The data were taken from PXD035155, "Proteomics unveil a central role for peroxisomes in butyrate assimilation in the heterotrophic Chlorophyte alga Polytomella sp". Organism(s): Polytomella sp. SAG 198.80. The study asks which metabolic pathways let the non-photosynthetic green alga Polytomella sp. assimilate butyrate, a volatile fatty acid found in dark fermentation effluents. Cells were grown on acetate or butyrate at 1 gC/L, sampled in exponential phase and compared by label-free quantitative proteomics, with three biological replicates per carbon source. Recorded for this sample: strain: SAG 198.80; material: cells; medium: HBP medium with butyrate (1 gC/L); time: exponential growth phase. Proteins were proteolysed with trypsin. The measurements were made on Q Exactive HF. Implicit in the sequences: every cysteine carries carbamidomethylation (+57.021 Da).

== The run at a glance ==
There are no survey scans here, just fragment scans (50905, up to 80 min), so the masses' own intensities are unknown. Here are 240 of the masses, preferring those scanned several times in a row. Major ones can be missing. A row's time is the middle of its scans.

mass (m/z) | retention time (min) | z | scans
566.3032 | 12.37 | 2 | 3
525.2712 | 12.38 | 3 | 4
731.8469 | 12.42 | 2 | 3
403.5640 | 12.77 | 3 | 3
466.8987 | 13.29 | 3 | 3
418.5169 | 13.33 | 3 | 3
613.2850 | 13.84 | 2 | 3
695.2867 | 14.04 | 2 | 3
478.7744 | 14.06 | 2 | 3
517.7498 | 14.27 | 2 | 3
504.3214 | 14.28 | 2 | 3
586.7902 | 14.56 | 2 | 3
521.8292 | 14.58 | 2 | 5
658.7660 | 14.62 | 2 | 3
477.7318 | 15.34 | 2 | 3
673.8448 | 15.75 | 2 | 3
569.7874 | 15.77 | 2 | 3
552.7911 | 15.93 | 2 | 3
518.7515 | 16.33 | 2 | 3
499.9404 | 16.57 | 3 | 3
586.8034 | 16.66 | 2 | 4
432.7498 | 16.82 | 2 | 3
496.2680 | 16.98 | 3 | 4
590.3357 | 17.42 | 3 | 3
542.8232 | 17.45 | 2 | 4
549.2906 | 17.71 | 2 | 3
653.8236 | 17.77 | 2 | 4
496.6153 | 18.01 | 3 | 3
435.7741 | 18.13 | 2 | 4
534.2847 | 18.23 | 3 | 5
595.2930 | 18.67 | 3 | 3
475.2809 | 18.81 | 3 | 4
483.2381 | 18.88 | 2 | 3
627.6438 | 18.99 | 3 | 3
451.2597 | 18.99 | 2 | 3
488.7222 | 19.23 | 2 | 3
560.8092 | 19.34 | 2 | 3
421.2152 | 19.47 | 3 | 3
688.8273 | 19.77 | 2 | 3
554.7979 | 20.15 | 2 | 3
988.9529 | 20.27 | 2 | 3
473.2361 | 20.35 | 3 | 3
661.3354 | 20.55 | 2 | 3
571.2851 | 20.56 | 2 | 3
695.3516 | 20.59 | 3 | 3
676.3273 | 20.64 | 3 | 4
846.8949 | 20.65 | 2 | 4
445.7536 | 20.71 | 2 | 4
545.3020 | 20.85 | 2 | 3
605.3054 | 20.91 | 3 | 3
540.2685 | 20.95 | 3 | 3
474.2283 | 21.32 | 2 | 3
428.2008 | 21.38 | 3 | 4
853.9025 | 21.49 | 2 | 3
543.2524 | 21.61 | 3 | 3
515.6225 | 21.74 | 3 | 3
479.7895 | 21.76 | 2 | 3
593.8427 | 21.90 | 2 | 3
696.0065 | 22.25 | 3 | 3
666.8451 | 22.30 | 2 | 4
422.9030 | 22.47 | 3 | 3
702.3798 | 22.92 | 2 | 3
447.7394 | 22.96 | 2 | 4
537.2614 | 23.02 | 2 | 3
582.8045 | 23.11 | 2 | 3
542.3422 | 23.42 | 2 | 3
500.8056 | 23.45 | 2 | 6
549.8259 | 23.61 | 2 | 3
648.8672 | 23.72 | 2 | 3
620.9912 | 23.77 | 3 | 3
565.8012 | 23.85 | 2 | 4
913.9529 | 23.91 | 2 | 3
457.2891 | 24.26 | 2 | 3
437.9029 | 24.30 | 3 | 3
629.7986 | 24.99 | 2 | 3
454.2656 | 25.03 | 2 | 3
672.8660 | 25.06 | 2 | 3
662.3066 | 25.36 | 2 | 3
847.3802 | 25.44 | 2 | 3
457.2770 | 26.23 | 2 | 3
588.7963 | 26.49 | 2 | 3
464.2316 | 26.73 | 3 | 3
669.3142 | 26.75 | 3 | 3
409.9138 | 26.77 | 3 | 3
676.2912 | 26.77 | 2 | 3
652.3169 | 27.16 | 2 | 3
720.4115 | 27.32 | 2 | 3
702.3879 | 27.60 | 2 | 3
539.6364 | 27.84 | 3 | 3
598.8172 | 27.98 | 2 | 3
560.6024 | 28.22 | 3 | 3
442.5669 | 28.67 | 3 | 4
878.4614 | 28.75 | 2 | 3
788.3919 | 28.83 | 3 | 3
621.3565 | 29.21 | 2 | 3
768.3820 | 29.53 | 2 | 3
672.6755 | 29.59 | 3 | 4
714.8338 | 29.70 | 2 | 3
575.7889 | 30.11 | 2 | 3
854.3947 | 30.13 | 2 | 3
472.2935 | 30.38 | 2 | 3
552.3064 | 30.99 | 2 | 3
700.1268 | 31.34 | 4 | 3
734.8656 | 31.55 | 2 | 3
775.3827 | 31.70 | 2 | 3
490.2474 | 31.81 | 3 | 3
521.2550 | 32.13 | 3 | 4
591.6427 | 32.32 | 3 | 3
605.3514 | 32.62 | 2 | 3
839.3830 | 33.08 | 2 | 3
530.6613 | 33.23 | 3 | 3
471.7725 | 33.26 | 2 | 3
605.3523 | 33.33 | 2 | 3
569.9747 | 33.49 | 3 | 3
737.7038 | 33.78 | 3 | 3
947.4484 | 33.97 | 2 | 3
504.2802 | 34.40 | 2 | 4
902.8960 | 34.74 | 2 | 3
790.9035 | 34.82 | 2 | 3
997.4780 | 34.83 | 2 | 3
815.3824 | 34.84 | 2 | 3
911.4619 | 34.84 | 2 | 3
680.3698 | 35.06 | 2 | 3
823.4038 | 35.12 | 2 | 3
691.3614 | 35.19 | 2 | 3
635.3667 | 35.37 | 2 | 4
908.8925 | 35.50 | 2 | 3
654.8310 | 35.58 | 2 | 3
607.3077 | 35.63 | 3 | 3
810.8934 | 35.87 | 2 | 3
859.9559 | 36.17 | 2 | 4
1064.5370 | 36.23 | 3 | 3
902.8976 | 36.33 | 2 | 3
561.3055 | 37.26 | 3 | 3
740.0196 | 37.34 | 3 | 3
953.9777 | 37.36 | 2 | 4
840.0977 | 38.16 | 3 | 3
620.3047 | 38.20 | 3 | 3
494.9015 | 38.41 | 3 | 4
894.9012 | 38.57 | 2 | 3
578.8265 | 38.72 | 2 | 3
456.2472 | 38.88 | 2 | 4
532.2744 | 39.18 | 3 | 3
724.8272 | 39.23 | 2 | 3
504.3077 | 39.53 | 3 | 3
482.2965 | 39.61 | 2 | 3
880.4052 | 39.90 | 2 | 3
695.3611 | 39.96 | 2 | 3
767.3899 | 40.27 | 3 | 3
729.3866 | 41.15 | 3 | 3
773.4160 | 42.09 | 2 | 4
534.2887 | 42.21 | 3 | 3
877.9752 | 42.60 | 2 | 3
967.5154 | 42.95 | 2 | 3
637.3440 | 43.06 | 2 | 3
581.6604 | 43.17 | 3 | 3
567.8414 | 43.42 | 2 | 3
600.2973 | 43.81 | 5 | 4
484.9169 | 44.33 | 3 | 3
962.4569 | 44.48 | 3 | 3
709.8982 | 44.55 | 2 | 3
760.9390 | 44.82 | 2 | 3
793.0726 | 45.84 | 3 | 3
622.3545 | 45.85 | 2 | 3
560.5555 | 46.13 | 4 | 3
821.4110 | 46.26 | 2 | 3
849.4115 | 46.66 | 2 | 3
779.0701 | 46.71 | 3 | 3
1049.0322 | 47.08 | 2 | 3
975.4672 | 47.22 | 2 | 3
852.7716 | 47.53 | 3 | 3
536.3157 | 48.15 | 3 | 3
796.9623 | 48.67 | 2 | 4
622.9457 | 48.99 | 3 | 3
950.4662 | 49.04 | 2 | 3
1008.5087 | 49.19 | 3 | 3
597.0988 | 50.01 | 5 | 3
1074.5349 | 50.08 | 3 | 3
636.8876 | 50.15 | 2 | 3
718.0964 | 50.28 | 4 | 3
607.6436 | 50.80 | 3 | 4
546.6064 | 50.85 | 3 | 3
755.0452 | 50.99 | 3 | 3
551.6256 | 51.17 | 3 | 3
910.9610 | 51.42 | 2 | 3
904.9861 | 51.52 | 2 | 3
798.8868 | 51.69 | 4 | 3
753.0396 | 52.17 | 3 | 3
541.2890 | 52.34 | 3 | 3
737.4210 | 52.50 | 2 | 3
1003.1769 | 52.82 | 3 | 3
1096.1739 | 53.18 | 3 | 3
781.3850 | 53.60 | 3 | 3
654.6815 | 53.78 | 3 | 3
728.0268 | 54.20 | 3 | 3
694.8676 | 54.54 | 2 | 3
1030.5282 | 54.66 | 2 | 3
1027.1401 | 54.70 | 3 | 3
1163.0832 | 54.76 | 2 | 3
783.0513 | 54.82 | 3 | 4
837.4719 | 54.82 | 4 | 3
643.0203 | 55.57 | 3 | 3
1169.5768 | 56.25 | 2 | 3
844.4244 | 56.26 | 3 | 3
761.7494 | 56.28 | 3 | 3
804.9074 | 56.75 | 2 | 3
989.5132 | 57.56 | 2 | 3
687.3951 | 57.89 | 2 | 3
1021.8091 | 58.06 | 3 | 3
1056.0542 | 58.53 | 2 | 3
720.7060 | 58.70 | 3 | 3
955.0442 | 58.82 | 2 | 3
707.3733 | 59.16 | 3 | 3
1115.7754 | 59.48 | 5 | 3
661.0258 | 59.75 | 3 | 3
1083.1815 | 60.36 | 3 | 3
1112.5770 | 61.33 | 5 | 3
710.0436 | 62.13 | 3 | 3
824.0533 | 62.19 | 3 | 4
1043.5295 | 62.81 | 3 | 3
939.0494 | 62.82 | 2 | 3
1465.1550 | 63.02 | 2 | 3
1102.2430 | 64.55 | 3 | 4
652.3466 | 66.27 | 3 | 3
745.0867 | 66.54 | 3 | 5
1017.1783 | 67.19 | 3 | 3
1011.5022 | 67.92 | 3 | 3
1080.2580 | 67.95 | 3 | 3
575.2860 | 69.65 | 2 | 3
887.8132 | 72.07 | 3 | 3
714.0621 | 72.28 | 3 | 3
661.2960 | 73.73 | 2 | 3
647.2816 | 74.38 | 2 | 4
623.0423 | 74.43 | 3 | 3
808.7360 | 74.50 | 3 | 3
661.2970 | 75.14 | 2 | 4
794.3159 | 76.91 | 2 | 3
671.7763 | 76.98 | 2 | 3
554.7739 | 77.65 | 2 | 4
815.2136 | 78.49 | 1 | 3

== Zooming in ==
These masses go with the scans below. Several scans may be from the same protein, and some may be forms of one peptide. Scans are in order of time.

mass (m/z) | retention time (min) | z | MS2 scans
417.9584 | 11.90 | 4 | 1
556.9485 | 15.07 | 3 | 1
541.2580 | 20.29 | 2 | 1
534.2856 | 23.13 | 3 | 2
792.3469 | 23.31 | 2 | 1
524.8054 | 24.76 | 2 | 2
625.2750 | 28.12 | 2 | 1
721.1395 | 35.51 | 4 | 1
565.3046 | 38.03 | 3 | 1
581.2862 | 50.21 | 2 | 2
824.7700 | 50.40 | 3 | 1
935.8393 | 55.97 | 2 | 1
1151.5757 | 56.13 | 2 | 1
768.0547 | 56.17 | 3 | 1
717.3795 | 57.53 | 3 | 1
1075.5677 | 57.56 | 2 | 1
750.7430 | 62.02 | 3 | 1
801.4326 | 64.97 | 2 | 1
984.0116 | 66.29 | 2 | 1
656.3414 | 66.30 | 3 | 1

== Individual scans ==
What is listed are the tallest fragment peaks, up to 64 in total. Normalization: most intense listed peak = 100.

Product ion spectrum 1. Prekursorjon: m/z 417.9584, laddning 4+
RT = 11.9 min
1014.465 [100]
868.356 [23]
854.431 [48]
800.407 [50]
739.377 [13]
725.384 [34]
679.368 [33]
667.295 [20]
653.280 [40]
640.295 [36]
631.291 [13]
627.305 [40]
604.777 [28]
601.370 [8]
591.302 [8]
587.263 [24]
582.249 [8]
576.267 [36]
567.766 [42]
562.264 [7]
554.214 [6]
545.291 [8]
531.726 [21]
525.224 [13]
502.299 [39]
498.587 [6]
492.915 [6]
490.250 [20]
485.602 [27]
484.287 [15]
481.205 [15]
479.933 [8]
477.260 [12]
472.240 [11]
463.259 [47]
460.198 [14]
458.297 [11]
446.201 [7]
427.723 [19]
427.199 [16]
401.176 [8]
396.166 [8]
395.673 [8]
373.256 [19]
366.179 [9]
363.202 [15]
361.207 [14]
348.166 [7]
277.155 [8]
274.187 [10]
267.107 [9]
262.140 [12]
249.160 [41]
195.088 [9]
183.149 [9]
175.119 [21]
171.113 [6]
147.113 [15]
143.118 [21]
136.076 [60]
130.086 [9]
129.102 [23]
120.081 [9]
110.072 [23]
Marked peaks: 147.113 [y1 +K] | 262.140 [y2 +D] | 361.207 [y3 +V] | 490.250 [y4 +E] | 627.305 [y5 +H] | 1014.465 [y9] | 576.267 [y10^2+ +H] | 604.777 [y11^2+ +G] | 640.295 [y12^2+ +A] | 427.199 [y12^3+] | 277.155 [b2 +LY] | 129.102 [y1-H2O] | 130.086 [y1-NH3] | 472.240 [y4-H2O] | 631.291 [y12-H2O^2+] | 249.160 [a2] | 348.166 [VHE-H2O internal] | 366.179 [VHE internal] | 481.205 [HEVD internal] | 110.072 [Imm-H] | 136.076 [Imm-Y]
Rank 1: LYLAGHGCAVHEVDK [98%]

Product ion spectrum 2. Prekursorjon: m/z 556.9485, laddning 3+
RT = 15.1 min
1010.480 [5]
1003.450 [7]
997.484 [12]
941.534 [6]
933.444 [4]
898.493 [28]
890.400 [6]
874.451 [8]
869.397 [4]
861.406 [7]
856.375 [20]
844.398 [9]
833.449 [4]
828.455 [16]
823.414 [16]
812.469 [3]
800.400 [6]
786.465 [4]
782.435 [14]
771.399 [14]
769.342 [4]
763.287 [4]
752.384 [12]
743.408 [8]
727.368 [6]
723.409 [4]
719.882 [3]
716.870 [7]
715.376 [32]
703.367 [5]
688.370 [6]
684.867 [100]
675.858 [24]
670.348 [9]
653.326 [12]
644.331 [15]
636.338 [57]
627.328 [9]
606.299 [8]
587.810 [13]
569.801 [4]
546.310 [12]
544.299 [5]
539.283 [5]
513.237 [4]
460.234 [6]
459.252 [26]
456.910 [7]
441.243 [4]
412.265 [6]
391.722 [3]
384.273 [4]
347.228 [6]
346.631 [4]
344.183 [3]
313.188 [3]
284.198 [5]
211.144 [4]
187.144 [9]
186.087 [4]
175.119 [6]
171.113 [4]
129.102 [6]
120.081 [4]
Marked peaks: 175.119 [y1 +R] | 546.310 [y5] | 544.299 [y10^2+] | 587.810 [y11^2+ +S] | 636.338 [y12^2+ +P] | 684.867 [y13^2+ +P] | 456.910 [y13^3+] | 186.087 [b2 +NA] | 844.398 [y8-NH3] | 627.328 [y12-H2O^2+] | 675.858 [y13-H2O^2+]
Rank 1: NADPPSLIAEDGTGRR [99%]
Looks chimeric with: RVGVEETPEV, 2+, precursor 557.79. Ions: 344.183 [y3] | 412.265 [b4] | 670.348 [b6] | 771.399 [b7]

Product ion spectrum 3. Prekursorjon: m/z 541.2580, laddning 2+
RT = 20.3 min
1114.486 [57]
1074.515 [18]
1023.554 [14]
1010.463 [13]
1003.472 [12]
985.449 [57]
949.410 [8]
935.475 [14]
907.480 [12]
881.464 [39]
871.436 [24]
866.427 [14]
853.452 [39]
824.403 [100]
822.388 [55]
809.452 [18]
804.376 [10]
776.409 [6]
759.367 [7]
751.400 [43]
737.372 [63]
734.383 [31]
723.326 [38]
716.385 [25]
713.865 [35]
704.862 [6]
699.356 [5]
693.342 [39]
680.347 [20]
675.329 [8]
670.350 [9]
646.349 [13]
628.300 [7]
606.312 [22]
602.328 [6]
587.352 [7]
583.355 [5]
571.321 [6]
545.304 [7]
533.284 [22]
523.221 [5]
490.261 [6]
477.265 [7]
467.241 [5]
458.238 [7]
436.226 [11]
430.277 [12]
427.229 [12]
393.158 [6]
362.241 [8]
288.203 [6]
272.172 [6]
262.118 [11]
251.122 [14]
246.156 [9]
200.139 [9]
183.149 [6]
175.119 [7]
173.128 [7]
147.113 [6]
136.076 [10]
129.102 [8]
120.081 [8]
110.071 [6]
Marked peaks: 175.119 [y1 +R] | 272.172 [y2 +P] | 533.284 [y4 +FN] | 680.347 [y5 +F] | 737.372 [y6 +G] | 824.403 [y7 +S] | 1010.463 [y9 +GE] | 120.081 [Imm-F]
Rank 1: AGESGFFNPR [99%]

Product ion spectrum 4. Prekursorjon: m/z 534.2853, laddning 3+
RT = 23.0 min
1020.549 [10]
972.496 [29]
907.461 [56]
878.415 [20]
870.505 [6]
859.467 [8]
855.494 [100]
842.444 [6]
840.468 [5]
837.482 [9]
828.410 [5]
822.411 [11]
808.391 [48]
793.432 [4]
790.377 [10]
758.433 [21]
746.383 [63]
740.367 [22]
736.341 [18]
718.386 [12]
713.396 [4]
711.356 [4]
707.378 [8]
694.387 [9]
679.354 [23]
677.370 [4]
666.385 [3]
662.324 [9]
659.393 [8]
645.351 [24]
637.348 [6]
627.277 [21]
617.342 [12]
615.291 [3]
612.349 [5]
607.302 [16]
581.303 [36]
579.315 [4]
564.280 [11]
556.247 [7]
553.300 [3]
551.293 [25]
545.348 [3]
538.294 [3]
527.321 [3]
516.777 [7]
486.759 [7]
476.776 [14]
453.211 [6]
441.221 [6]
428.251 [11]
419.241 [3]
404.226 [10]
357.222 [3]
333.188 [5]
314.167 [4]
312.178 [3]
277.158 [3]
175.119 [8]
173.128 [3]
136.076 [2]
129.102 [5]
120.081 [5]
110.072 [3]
Marked peaks: 175.119 [y1 +R] | 312.178 [y2 +H] | 441.221 [y3 +E] | 556.247 [y4 +D] | 627.277 [y5 +A] | 740.367 [y6 +L] | 357.222 [b3 +RLS] | 617.342 [b5 +PY] | 746.383 [b6 +E] | 859.467 [b7 +I] | 564.280 [y9-H2O^2+] | 842.444 [b7-NH3] | 718.386 [a6] | 110.072 [Imm-H] | 136.076 [Imm-Y]
Rank 1: RLSPYEILADEHR picked at isotope +2 [99%]

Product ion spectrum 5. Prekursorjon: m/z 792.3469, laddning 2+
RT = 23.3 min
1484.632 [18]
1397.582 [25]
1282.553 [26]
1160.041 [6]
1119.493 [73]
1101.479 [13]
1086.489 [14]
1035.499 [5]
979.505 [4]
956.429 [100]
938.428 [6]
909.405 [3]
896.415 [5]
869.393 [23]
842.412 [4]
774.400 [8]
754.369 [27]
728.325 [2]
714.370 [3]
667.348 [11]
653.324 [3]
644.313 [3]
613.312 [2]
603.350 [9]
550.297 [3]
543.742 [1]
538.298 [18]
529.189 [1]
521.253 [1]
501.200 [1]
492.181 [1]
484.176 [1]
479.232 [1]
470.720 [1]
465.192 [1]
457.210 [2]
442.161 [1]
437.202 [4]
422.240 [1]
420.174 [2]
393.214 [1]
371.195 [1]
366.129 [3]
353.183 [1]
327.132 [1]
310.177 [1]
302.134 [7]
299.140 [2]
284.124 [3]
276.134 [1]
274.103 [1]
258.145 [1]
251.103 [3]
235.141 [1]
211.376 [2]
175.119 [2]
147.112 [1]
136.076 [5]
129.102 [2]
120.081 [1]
Marked peaks: 175.119 [y1 +R] | 538.298 [y4 +YLS] | 653.324 [y5 +D] | 754.369 [y6 +T] | 869.393 [y7 +D] | 956.429 [y8 +S] | 1119.493 [y9 +Y] | 1282.553 [y10 +Y] | 1397.582 [y11 +D] | 302.134 [b3 +VSD] | 465.192 [b4 +Y] | 938.428 [y8-H2O] | 1101.479 [y9-H2O] | 284.124 [b3-H2O] | 437.202 [a4] | 251.103 [YS internal] | 299.140 [YY-CO internal] | 327.132 [YY internal] | 366.129 [SDY internal] | 442.161 [DYY internal] | 529.189 [SDYY internal] | 136.076 [Imm-Y]
Rank 1: VSDYYSDTDYLSR [99%]

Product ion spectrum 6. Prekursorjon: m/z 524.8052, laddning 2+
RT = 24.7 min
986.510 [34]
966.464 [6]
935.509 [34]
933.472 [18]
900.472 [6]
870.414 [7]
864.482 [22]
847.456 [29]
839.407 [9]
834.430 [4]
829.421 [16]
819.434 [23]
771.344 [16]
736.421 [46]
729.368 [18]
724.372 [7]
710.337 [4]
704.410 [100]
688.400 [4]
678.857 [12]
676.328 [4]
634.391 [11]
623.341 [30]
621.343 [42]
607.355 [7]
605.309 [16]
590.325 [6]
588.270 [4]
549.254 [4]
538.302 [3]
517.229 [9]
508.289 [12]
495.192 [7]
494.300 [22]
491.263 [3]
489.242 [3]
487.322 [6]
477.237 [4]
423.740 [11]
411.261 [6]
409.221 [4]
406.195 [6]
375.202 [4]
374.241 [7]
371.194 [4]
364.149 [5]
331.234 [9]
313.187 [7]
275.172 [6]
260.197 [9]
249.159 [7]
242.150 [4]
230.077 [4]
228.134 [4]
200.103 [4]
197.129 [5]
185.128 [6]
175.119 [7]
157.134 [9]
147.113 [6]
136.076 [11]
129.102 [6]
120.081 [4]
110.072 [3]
Marked peaks: 147.113 [y1 +K] | 260.197 [y2 +L] | 331.234 [y3 +A] | 494.300 [y4 +Y] | 623.341 [y5 +E] | 736.421 [y6 +I] | 864.482 [y7 +Q] | 185.128 [b2 +LA] | 313.187 [b3 +Q] | 129.102 [y1-H2O] | 847.456 [y7-NH3] | 423.740 [y7-H2O^2+] | 157.134 [a2] | 364.149 [EYA internal] | 371.194 [QIE internal] | 406.195 [IEY internal] | 477.237 [IEYA internal] | 136.076 [Imm-Y]
Rank 1: LAQIEYALK [99%]
Looks chimeric with: INDPVVSFR, 2+, precursor 523.79. Ions: 175.119 [y1] | 228.134 [b2] | 409.221 [y3] | 508.289 [y4] | 607.355 [y5] | 704.410 [y6] | 819.434 [y7]

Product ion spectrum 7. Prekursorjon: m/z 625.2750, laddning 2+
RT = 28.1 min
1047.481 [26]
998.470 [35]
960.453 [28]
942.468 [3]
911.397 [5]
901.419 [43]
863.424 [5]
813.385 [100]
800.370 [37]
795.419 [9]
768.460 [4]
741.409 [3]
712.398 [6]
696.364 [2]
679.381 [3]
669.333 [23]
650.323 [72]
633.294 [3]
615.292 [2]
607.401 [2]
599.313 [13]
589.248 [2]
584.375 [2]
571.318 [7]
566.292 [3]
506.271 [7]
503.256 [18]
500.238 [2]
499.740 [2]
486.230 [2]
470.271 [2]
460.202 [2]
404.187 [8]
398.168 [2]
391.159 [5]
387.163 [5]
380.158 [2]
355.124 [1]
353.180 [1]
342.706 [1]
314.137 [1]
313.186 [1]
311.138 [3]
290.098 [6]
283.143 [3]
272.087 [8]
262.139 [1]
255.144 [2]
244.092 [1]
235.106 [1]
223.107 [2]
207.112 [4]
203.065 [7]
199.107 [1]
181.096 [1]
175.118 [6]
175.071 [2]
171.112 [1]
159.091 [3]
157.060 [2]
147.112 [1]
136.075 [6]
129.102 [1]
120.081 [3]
Marked peaks: 175.118 [y1 +R] | 404.187 [y3 +ND] | 503.256 [y4 +V] | 650.323 [y5 +F] | 813.385 [y6 +Y] | 960.453 [y7 +F] | 1047.481 [y8 +S] | 203.065 [b2 +SD] | 290.098 [b3 +S] | 387.163 [y3-NH3] | 486.230 [y4-NH3] | 633.294 [y5-NH3] | 272.087 [b3-H2O] | 175.071 [a2] | 207.112 [SF-CO internal] | 235.106 [SF internal] | 283.143 [FY-CO internal] | 311.138 [FY internal] | 380.158 [SFY-H2O internal] | 398.168 [SFY internal] | 120.081 [Imm-F] | 136.075 [Imm-Y]
Rank 1: SDSFYFVNDR [99%]

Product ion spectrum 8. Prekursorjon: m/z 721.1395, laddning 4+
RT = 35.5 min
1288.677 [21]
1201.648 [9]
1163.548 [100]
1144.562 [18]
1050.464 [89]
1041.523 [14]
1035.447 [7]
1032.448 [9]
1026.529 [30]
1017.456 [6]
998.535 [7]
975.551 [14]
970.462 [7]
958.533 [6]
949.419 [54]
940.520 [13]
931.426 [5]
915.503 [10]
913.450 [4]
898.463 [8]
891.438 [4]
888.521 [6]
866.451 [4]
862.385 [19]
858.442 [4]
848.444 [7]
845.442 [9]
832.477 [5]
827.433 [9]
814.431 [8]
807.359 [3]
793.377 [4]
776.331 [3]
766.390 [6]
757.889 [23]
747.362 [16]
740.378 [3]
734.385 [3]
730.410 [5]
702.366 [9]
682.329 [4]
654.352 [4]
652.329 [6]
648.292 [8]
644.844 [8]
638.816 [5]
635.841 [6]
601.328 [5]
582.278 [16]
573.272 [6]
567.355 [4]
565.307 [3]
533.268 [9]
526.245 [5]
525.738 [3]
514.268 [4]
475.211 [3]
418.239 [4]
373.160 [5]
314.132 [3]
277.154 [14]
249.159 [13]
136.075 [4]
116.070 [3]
Marked peaks: 116.070 [y1 +P] | 848.444 [y25^3+] | 888.521 [b8] | 975.551 [b9 +S] | 1201.648 [b11 +PE] | 601.328 [b11^2+] | 1288.677 [b12 +S] | 644.844 [b12^2+] | 757.889 [b14^2+ +PE] | 814.431 [b15^2+ +L] | 958.533 [b9-NH3] | 635.841 [b12-H2O^2+]
Rank 1: KLPVHALESPESPELPAGFKPAASAQIP [90%]

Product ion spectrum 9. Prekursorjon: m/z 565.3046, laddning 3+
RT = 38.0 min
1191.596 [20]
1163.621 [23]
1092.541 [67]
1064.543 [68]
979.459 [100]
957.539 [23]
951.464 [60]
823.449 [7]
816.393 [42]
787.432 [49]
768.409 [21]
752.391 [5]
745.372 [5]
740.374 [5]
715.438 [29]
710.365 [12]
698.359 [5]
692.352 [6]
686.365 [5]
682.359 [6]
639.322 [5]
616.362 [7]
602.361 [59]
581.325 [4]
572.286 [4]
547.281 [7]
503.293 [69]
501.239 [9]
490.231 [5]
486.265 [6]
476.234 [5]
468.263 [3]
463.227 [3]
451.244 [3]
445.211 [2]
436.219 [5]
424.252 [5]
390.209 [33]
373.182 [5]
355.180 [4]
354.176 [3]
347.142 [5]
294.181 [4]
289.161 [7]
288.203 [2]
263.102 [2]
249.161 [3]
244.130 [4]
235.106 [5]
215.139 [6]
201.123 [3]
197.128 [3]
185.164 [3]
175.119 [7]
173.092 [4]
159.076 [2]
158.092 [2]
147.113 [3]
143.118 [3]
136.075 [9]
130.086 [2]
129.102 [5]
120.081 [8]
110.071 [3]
Marked peaks: no ion series assigned
Rank 1: no peptide assigned

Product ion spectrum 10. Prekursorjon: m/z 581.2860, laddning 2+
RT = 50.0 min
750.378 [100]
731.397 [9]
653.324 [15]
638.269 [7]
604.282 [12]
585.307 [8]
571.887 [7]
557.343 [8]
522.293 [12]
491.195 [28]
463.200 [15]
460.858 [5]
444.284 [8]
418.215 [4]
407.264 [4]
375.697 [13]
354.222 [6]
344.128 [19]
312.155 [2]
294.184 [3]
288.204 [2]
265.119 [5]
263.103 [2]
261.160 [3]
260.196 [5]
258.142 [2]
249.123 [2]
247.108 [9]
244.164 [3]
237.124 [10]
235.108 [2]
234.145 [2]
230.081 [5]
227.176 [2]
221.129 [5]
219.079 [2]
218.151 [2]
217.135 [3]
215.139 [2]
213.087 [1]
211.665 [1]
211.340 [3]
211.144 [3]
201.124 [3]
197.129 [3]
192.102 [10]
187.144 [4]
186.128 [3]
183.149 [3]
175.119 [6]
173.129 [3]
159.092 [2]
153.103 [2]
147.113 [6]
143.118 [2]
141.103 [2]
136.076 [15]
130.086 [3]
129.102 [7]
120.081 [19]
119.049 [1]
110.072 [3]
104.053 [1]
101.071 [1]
Marked peaks: 147.113 [y1 +K] | 260.196 [y2 +L] | 407.264 [y3 +F] | 522.293 [y4 +D] | 653.324 [y5 +M] | 750.378 [y6 +P] | 375.697 [y6^2+] | 265.119 [b2 +YT] | 129.102 [y1-H2O] | 130.086 [y1-NH3] | 247.108 [b2-H2O] | 237.124 [a2] | 221.129 [TF-CO internal] | 235.108 [DF-CO internal] | 249.123 [TF internal] | 261.160 [FL internal] | 263.103 [DF internal] | 344.128 [PMD internal] | 491.195 [FPMD internal] | 604.282 [PMDFL internal] | 104.053 [Imm-M] | 120.081 [Imm-F] | 136.076 [Imm-Y]
Rank 1: YTFPMDFLK [99%]

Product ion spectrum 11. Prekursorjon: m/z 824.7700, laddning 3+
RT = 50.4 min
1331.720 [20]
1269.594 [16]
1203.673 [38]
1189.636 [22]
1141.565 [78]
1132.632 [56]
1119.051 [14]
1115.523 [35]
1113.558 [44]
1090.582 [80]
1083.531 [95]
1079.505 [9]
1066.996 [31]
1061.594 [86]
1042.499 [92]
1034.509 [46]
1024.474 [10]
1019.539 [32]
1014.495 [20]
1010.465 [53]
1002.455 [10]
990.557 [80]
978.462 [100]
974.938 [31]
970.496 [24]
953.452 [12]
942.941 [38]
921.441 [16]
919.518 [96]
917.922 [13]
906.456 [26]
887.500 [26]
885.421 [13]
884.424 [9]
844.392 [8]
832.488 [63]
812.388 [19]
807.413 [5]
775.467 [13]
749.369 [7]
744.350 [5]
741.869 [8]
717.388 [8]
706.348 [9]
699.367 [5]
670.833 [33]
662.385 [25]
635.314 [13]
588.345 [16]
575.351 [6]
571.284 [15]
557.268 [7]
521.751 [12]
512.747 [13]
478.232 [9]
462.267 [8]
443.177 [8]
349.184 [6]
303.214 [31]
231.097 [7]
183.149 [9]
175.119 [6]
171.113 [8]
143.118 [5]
Marked peaks: 175.119 [y1 +R] | 349.184 [y3 +SS] | 462.267 [y4 +L] | 575.351 [y5 +L] | 662.385 [y6 +S] | 775.467 [y7 +L] | 832.488 [y8 +G] | 919.518 [y9 +S] | 990.557 [y10 +A] | 1061.594 [y11 +A] | 1132.632 [y12 +A] | 1203.673 [y13 +A] | 1331.720 [y14 +Q] | 884.424 [b7] | 1042.499 [b9 +SA] | 521.751 [b9^2+] | 1141.565 [b10 +V] | 571.284 [b10^2+] | 635.314 [b11^2+ +Q] | 670.833 [b12^2+ +A] | 706.348 [b13^2+ +A] | 741.869 [b14^2+ +A] | 953.452 [b8-H2O] | 1024.474 [b9-H2O] | 512.747 [b9-H2O^2+] | 812.388 [b16-NH3^2+] | 143.118 [AV-CO internal] | 171.113 [AV internal]
Rank 1: LLRPDCESAVQAAAASGLSLLSSR [99%]

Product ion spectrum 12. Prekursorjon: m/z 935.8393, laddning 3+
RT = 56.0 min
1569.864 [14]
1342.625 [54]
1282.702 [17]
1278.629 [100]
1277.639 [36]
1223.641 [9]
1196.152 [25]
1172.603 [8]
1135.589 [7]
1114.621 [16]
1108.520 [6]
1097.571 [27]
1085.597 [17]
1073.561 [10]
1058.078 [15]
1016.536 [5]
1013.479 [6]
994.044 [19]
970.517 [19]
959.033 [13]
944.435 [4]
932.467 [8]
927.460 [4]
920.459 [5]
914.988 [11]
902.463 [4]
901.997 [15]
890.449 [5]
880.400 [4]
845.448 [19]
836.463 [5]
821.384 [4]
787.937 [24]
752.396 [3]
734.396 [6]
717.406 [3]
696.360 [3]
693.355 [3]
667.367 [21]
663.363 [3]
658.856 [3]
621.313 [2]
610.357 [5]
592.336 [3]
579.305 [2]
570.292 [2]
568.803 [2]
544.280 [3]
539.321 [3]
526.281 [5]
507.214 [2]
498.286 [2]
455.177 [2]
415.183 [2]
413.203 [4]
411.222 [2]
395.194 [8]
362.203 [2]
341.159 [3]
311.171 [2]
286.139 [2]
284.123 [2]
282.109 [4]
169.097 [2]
Marked peaks: 667.367 [y12^2+] | 787.937 [y15^2+ +AAV] | 845.448 [y16^2+ +D] | 901.997 [y17^2+ +L] | 994.044 [y19^2+ +AL] | 1058.078 [y20^2+ +Q] | 1114.621 [y21^2+ +L] | 1196.152 [y22^2+ +Y] | 415.183 [b4] | 658.856 [y12-NH3^2+] | 1172.603 [b22-NH3^2+]
Rank 1: ADEVYLQALLDAAVPPQAPLREQAAR [90%]

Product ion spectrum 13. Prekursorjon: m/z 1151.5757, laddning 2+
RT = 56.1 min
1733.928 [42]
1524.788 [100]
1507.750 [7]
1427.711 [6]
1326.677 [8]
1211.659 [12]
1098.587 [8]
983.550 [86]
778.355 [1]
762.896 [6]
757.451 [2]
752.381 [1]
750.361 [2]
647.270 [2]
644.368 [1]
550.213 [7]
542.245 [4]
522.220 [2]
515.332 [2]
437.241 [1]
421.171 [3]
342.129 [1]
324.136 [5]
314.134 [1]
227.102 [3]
Marked peaks: 515.332 [y4] | 644.368 [y5 +E] | 757.451 [y6 +I] | 983.550 [y8 +PE] | 1098.587 [y9 +D] | 1211.659 [y10 +L] | 1326.677 [y11 +D] | 1427.711 [y12 +T] | 1524.788 [y13 +P] | 762.896 [y13^2+] | 227.102 [b2 +EP] | 342.129 [b3 +D] | 778.355 [b7] | 1507.750 [y13-NH3] | 421.171 [b4-H2O] | 550.213 [b5-H2O] | 647.270 [b6-H2O] | 314.134 [a3] | 750.361 [a7] | 437.241 [PEPL internal] | 542.245 [PTDLD internal]
Rank 1: EPDPEPLPTDLDPEIENLIR [99%]

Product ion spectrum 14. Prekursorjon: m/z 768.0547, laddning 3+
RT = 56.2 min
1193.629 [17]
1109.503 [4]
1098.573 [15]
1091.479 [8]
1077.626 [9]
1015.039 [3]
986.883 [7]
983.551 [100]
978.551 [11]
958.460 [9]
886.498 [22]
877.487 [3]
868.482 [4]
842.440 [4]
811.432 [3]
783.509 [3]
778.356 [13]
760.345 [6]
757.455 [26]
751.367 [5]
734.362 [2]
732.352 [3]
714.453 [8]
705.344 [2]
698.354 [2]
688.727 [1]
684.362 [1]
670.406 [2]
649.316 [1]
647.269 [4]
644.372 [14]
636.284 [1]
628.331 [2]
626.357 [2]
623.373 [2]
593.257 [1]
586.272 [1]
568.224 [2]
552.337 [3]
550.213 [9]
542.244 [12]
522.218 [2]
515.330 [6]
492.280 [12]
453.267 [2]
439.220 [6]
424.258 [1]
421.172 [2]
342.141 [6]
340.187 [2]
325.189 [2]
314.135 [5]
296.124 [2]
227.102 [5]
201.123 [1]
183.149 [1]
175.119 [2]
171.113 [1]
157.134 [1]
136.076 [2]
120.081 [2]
The same neutral mass as scan 13, at another charge and at about the same time. The peaks in common include scan 13's b2, b7, y4, y5, y6, y8 and y9.
Marked peaks: 175.119 [y1 +R] | 515.330 [y4 +NLI] | 644.372 [y5 +E] | 757.455 [y6 +I] | 886.498 [y7 +E] | 983.551 [y8 +P] | 492.280 [y8^2+] | 1098.573 [y9 +D] | 227.102 [b2 +EP] | 568.224 [b5 +DPE] | 778.356 [b7 +PL] | 1091.479 [b10 +PTD] | 626.357 [y5-H2O] | 868.482 [y7-H2O] | 421.172 [b4-H2O] | 550.213 [b5-H2O] | 647.269 [b6-H2O] | 760.345 [b7-H2O] | 314.135 [a3] | 340.187 [EPL internal] | 542.244 [PTDLD internal] | 649.316 [PDPEPL internal]
Rank 1: EPDPEPLPTDLDPEIENLIR [99%]

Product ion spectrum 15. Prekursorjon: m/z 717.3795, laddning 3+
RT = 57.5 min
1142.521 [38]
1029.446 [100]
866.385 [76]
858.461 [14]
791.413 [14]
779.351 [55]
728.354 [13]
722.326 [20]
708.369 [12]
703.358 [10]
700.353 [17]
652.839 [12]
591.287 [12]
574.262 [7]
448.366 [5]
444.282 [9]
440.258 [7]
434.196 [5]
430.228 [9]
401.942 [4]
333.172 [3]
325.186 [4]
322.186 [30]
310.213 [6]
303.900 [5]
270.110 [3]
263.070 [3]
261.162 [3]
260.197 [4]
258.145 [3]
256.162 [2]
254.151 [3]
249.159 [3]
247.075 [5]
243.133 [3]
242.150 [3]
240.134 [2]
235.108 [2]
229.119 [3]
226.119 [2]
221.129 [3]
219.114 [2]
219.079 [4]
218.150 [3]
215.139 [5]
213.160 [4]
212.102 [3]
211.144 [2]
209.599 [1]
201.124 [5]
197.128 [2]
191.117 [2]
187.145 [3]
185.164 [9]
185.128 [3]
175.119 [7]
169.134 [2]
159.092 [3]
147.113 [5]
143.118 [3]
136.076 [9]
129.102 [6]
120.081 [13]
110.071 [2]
Marked peaks: 175.119 [y1 +R] | 322.186 [y2 +F] | 219.114 [y3^2+ +D] | 591.287 [y5 +GP] | 722.326 [y6 +M] | 779.351 [y7 +G] | 866.385 [y8 +S] | 1029.446 [y9 +Y] | 1142.521 [y10 +I] | 215.139 [b2 +IT] | 574.262 [y5-NH3] | 197.128 [b2-H2O] | 310.213 [b3-H2O] | 187.145 [a2] | 185.164 [LV-CO internal] | 212.102 [PN internal] | 213.160 [LV internal] | 270.110 [GPD internal] | 325.186 [PNI internal] | 120.081 [Imm-F] | 136.076 [Imm-Y]
Rank 1: ITLVSPNIGLIYSGMGPDFR [99%]

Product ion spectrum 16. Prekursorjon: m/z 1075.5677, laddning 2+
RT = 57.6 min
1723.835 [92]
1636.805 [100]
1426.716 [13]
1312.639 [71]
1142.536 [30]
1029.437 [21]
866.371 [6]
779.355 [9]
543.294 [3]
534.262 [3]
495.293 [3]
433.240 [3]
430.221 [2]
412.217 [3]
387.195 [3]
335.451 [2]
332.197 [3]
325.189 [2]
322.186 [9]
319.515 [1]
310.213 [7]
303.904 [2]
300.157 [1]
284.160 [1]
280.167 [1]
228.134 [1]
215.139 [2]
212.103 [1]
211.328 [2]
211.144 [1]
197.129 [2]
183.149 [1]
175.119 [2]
The same neutral mass as scan 15, at another charge and at about the same time. Shared peaks include that scan's b2, y1, y2, y7, y8, y9 and y10.
Marked peaks: 175.119 [y1 +R] | 322.186 [y2 +F] | 534.262 [y4 +PD] | 779.355 [y7 +GMG] | 866.371 [y8 +S] | 1029.437 [y9 +Y] | 1142.536 [y10 +I] | 1312.639 [y12 +GL] | 1636.805 [y15 +PNI] | 1723.835 [y16 +S] | 215.139 [b2 +IT] | 197.129 [b2-H2O] | 310.213 [b3-H2O] | 212.103 [PN internal] | 228.134 [NI internal] | 284.160 [VSP internal] | 412.217 [SPNI internal] | 495.293 [PNIGL internal]
Rank 1: ITLVSPNIGLIYSGMGPDFR [99%]

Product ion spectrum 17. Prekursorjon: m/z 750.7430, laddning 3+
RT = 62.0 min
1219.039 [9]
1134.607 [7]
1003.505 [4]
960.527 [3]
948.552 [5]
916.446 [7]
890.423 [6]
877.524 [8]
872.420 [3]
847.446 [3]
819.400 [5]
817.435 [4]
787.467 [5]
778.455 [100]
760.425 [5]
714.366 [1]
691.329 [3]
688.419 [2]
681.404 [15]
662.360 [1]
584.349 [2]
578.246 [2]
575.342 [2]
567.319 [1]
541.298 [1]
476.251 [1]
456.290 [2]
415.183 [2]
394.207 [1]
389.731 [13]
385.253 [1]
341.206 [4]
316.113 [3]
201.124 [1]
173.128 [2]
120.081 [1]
Marked peaks: 385.253 [y3 +PLR] | 456.290 [y4 +A] | 584.349 [y5 +Q] | 681.404 [y6 +P] | 341.206 [y6^2+] | 778.455 [y7 +P] | 389.731 [y7^2+] | 877.524 [y8 +V] | 948.552 [y9 +A] | 316.113 [b3 +ADE] | 415.183 [b4 +V] | 578.246 [b5 +Y] | 691.329 [b6 +L] | 890.423 [b8 +QA] | 1003.505 [b9 +L] | 567.319 [y5-NH3] | 872.420 [b8-H2O] | 394.207 [PPQA internal] | 476.251 [YLQA internal]
Rank 1: ADEVYLQALLDAAVPPQAPLR [99%]

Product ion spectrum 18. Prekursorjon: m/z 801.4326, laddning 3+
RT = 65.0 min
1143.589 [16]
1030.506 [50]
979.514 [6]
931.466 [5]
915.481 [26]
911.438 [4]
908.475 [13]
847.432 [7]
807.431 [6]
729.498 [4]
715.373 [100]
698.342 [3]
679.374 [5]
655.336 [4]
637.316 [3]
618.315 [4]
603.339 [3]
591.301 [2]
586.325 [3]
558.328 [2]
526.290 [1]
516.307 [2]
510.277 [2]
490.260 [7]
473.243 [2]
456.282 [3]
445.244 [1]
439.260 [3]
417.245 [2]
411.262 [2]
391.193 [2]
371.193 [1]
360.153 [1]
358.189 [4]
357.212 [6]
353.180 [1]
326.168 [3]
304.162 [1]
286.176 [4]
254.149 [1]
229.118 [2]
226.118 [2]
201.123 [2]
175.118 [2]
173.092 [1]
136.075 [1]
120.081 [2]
Marked peaks: 175.118 [y1 +R] | 304.162 [y2 +E] | 391.193 [y3 +S] | 490.260 [y4 +V] | 618.315 [y5 +Q] | 715.373 [y6 +P] | 358.189 [y6^2+] | 915.481 [y8 +SI] | 1030.506 [y9 +D] | 1143.589 [y10 +I] | 173.092 [b2 +TA] | 286.176 [b3 +L] | 357.212 [b4 +A] | 456.282 [b5 +V] | 603.339 [b6 +F] | 473.243 [y4-NH3] | 698.342 [y6-NH3] | 201.123 [LS internal] | 226.118 [PQ internal] | 229.118 [DL internal] | 326.168 [PDL internal] | 360.153 [FPD internal] | 120.081 [Imm-F]
Rank 1: TALAVFPDLLSEIDSIPQVSER picked at isotope +2 [99%]

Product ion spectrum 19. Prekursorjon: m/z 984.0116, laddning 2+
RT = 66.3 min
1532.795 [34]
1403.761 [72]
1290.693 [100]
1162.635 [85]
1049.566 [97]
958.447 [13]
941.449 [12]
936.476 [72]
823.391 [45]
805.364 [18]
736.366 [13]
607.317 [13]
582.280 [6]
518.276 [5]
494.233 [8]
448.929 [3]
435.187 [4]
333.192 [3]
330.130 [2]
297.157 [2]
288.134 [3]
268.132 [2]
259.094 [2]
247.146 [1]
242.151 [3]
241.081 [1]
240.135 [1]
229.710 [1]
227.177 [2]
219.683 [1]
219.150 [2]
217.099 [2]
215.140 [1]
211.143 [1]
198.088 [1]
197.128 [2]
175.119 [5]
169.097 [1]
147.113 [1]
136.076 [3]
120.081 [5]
Marked peaks: 175.119 [y1 +R] | 494.233 [y4 +GFD] | 607.317 [y5 +I] | 736.366 [y6 +E] | 823.391 [y7 +S] | 936.476 [y8 +L] | 1049.566 [y9 +L] | 1162.635 [y10 +L] | 1290.693 [y11 +Q] | 435.187 [b4] | 805.364 [b7 +ELQ] | 217.099 [b2-H2O] | 288.134 [b3-H2O] | 227.177 [LL internal] | 242.151 [LQ internal] | 330.130 [AEE internal] | 120.081 [Imm-F]
Rank 1: FSAEELQLLLSEIGFDR [99%]

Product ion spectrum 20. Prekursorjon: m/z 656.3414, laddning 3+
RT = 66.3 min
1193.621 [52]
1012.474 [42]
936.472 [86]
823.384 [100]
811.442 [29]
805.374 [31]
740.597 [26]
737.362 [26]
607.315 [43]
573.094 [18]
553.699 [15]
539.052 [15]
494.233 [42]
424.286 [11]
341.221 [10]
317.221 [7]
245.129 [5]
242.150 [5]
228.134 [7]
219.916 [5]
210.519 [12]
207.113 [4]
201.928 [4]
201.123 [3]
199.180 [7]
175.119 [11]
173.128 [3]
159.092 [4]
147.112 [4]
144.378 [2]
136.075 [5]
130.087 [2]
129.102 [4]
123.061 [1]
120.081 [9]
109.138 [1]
The same neutral mass as scan 19, in a different charge state and at about the same time. Recurring here: scan 19's b7, y1, y4, y5, y7 and y8.
Marked peaks: 175.119 [y1 +R] | 494.233 [y4 +GFD] | 607.315 [y5 +I] | 823.384 [y7 +SE] | 936.472 [y8 +L] | 805.374 [b7] | 207.113 [a2] | 173.128 [LS-CO internal] | 201.123 [LS internal] | 242.150 [LQ internal] | 120.081 [Imm-F]
Rank 1: FSAEELQLLLSEIGFDR [90%]

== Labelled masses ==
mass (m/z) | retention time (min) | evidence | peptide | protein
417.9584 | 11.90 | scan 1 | LYLAGHGCAVHEVDK | SAM domain-containing protein (A0A7S0UYY4)
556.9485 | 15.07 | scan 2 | NADPPSLIAEDGTGRR | Uncharacterized protein (A0A7S0US36)
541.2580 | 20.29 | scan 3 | AGESGFFNPR | Uncharacterized protein (A0A7S0US36)
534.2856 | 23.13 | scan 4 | RLSPYEILADEHR picked at isotope +2 | Uncharacterized protein (A0A7S0US36)
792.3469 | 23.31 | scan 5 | VSDYYSDTDYLSR | SAM domain-containing protein (A0A7S0UYY4)
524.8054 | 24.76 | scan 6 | LAQIEYALK | Proteasome subunit alpha type (A0A7S0UYQ3)
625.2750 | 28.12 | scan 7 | SDSFYFVNDR | GMP phosphodiesterase delta subunit domain-containing protein (A0A7S0UIK8)
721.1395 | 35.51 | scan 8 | KLPVHALESPESPELPAGFKPAASAQIP | Uncharacterized protein (A0A7S0US36)
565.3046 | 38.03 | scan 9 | unassigned | -
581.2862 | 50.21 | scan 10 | YTFPMDFLK | GMP phosphodiesterase delta subunit domain-containing protein (A0A7S0UIK8)
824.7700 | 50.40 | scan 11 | LLRPDCESAVQAAAASGLSLLSSR | SAM domain-containing protein (A0A7S0UYY4)
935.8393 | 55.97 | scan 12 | ADEVYLQALLDAAVPPQAPLREQAAR | Uncharacterized protein (A0A7S0US36)
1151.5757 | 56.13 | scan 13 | EPDPEPLPTDLDPEIENLIR | GMP phosphodiesterase delta subunit domain-containing protein (A0A7S0UIK8)
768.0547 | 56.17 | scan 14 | EPDPEPLPTDLDPEIENLIR | GMP phosphodiesterase delta subunit domain-containing protein (A0A7S0UIK8)
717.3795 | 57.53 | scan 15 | ITLVSPNIGLIYSGMGPDFR | Proteasome subunit alpha type (A0A7S0UYQ3)
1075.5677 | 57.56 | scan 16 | ITLVSPNIGLIYSGMGPDFR | Proteasome subunit alpha type (A0A7S0UYQ3)
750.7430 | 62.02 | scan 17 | ADEVYLQALLDAAVPPQAPLR | Uncharacterized protein (A0A7S0US36)
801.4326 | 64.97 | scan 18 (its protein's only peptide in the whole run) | TALAVFPDLLSEIDSIPQVSER picked at isotope +2 | Damage-control phosphatase ARMT1-like metal-binding domain-containing protein (A0A7S0UNI5) (rests on one peptide)
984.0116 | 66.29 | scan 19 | FSAEELQLLLSEIGFDR | SAM domain-containing protein (A0A7S0UYY4)
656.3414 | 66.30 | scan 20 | FSAEELQLLLSEIGFDR | SAM domain-containing protein (A0A7S0UYY4)

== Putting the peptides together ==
- Scans 1, 5, 11, 19 and 20: 4 peptides of SAM domain-containing protein (PPAR00522_LOCUS8992, A0A7S0UYY4, Polytomella parva). These scans cover residues 2-14, 203-226, 422-438 and 505-519 of its 559 residues.
- Scans 2, 3, 4, 8, 12 and 17: 6 peptides of Uncharacterized protein (PPAR00522_LOCUS4017, A0A7S0US36, Polytomella parva). These scans cover residues 67-94, 183-218 and 286-313 of its 313 residues.
- Scans 6, 15 and 16: 2 peptides of Proteasome subunit alpha type (PPAR00522_LOCUS8797, A0A7S0UYQ3, Polytomella parva). These scans cover residues 19-27 and 65-84 of its 235 residues.
- Scans 7, 10, 13 and 14: 3 peptides of GMP phosphodiesterase delta subunit domain-containing protein (PPAR00522_LOCUS244, A0A7S0UIK8, Polytomella parva). These scans cover residues 57-76, 80-88 and 165-174 of its 186 residues.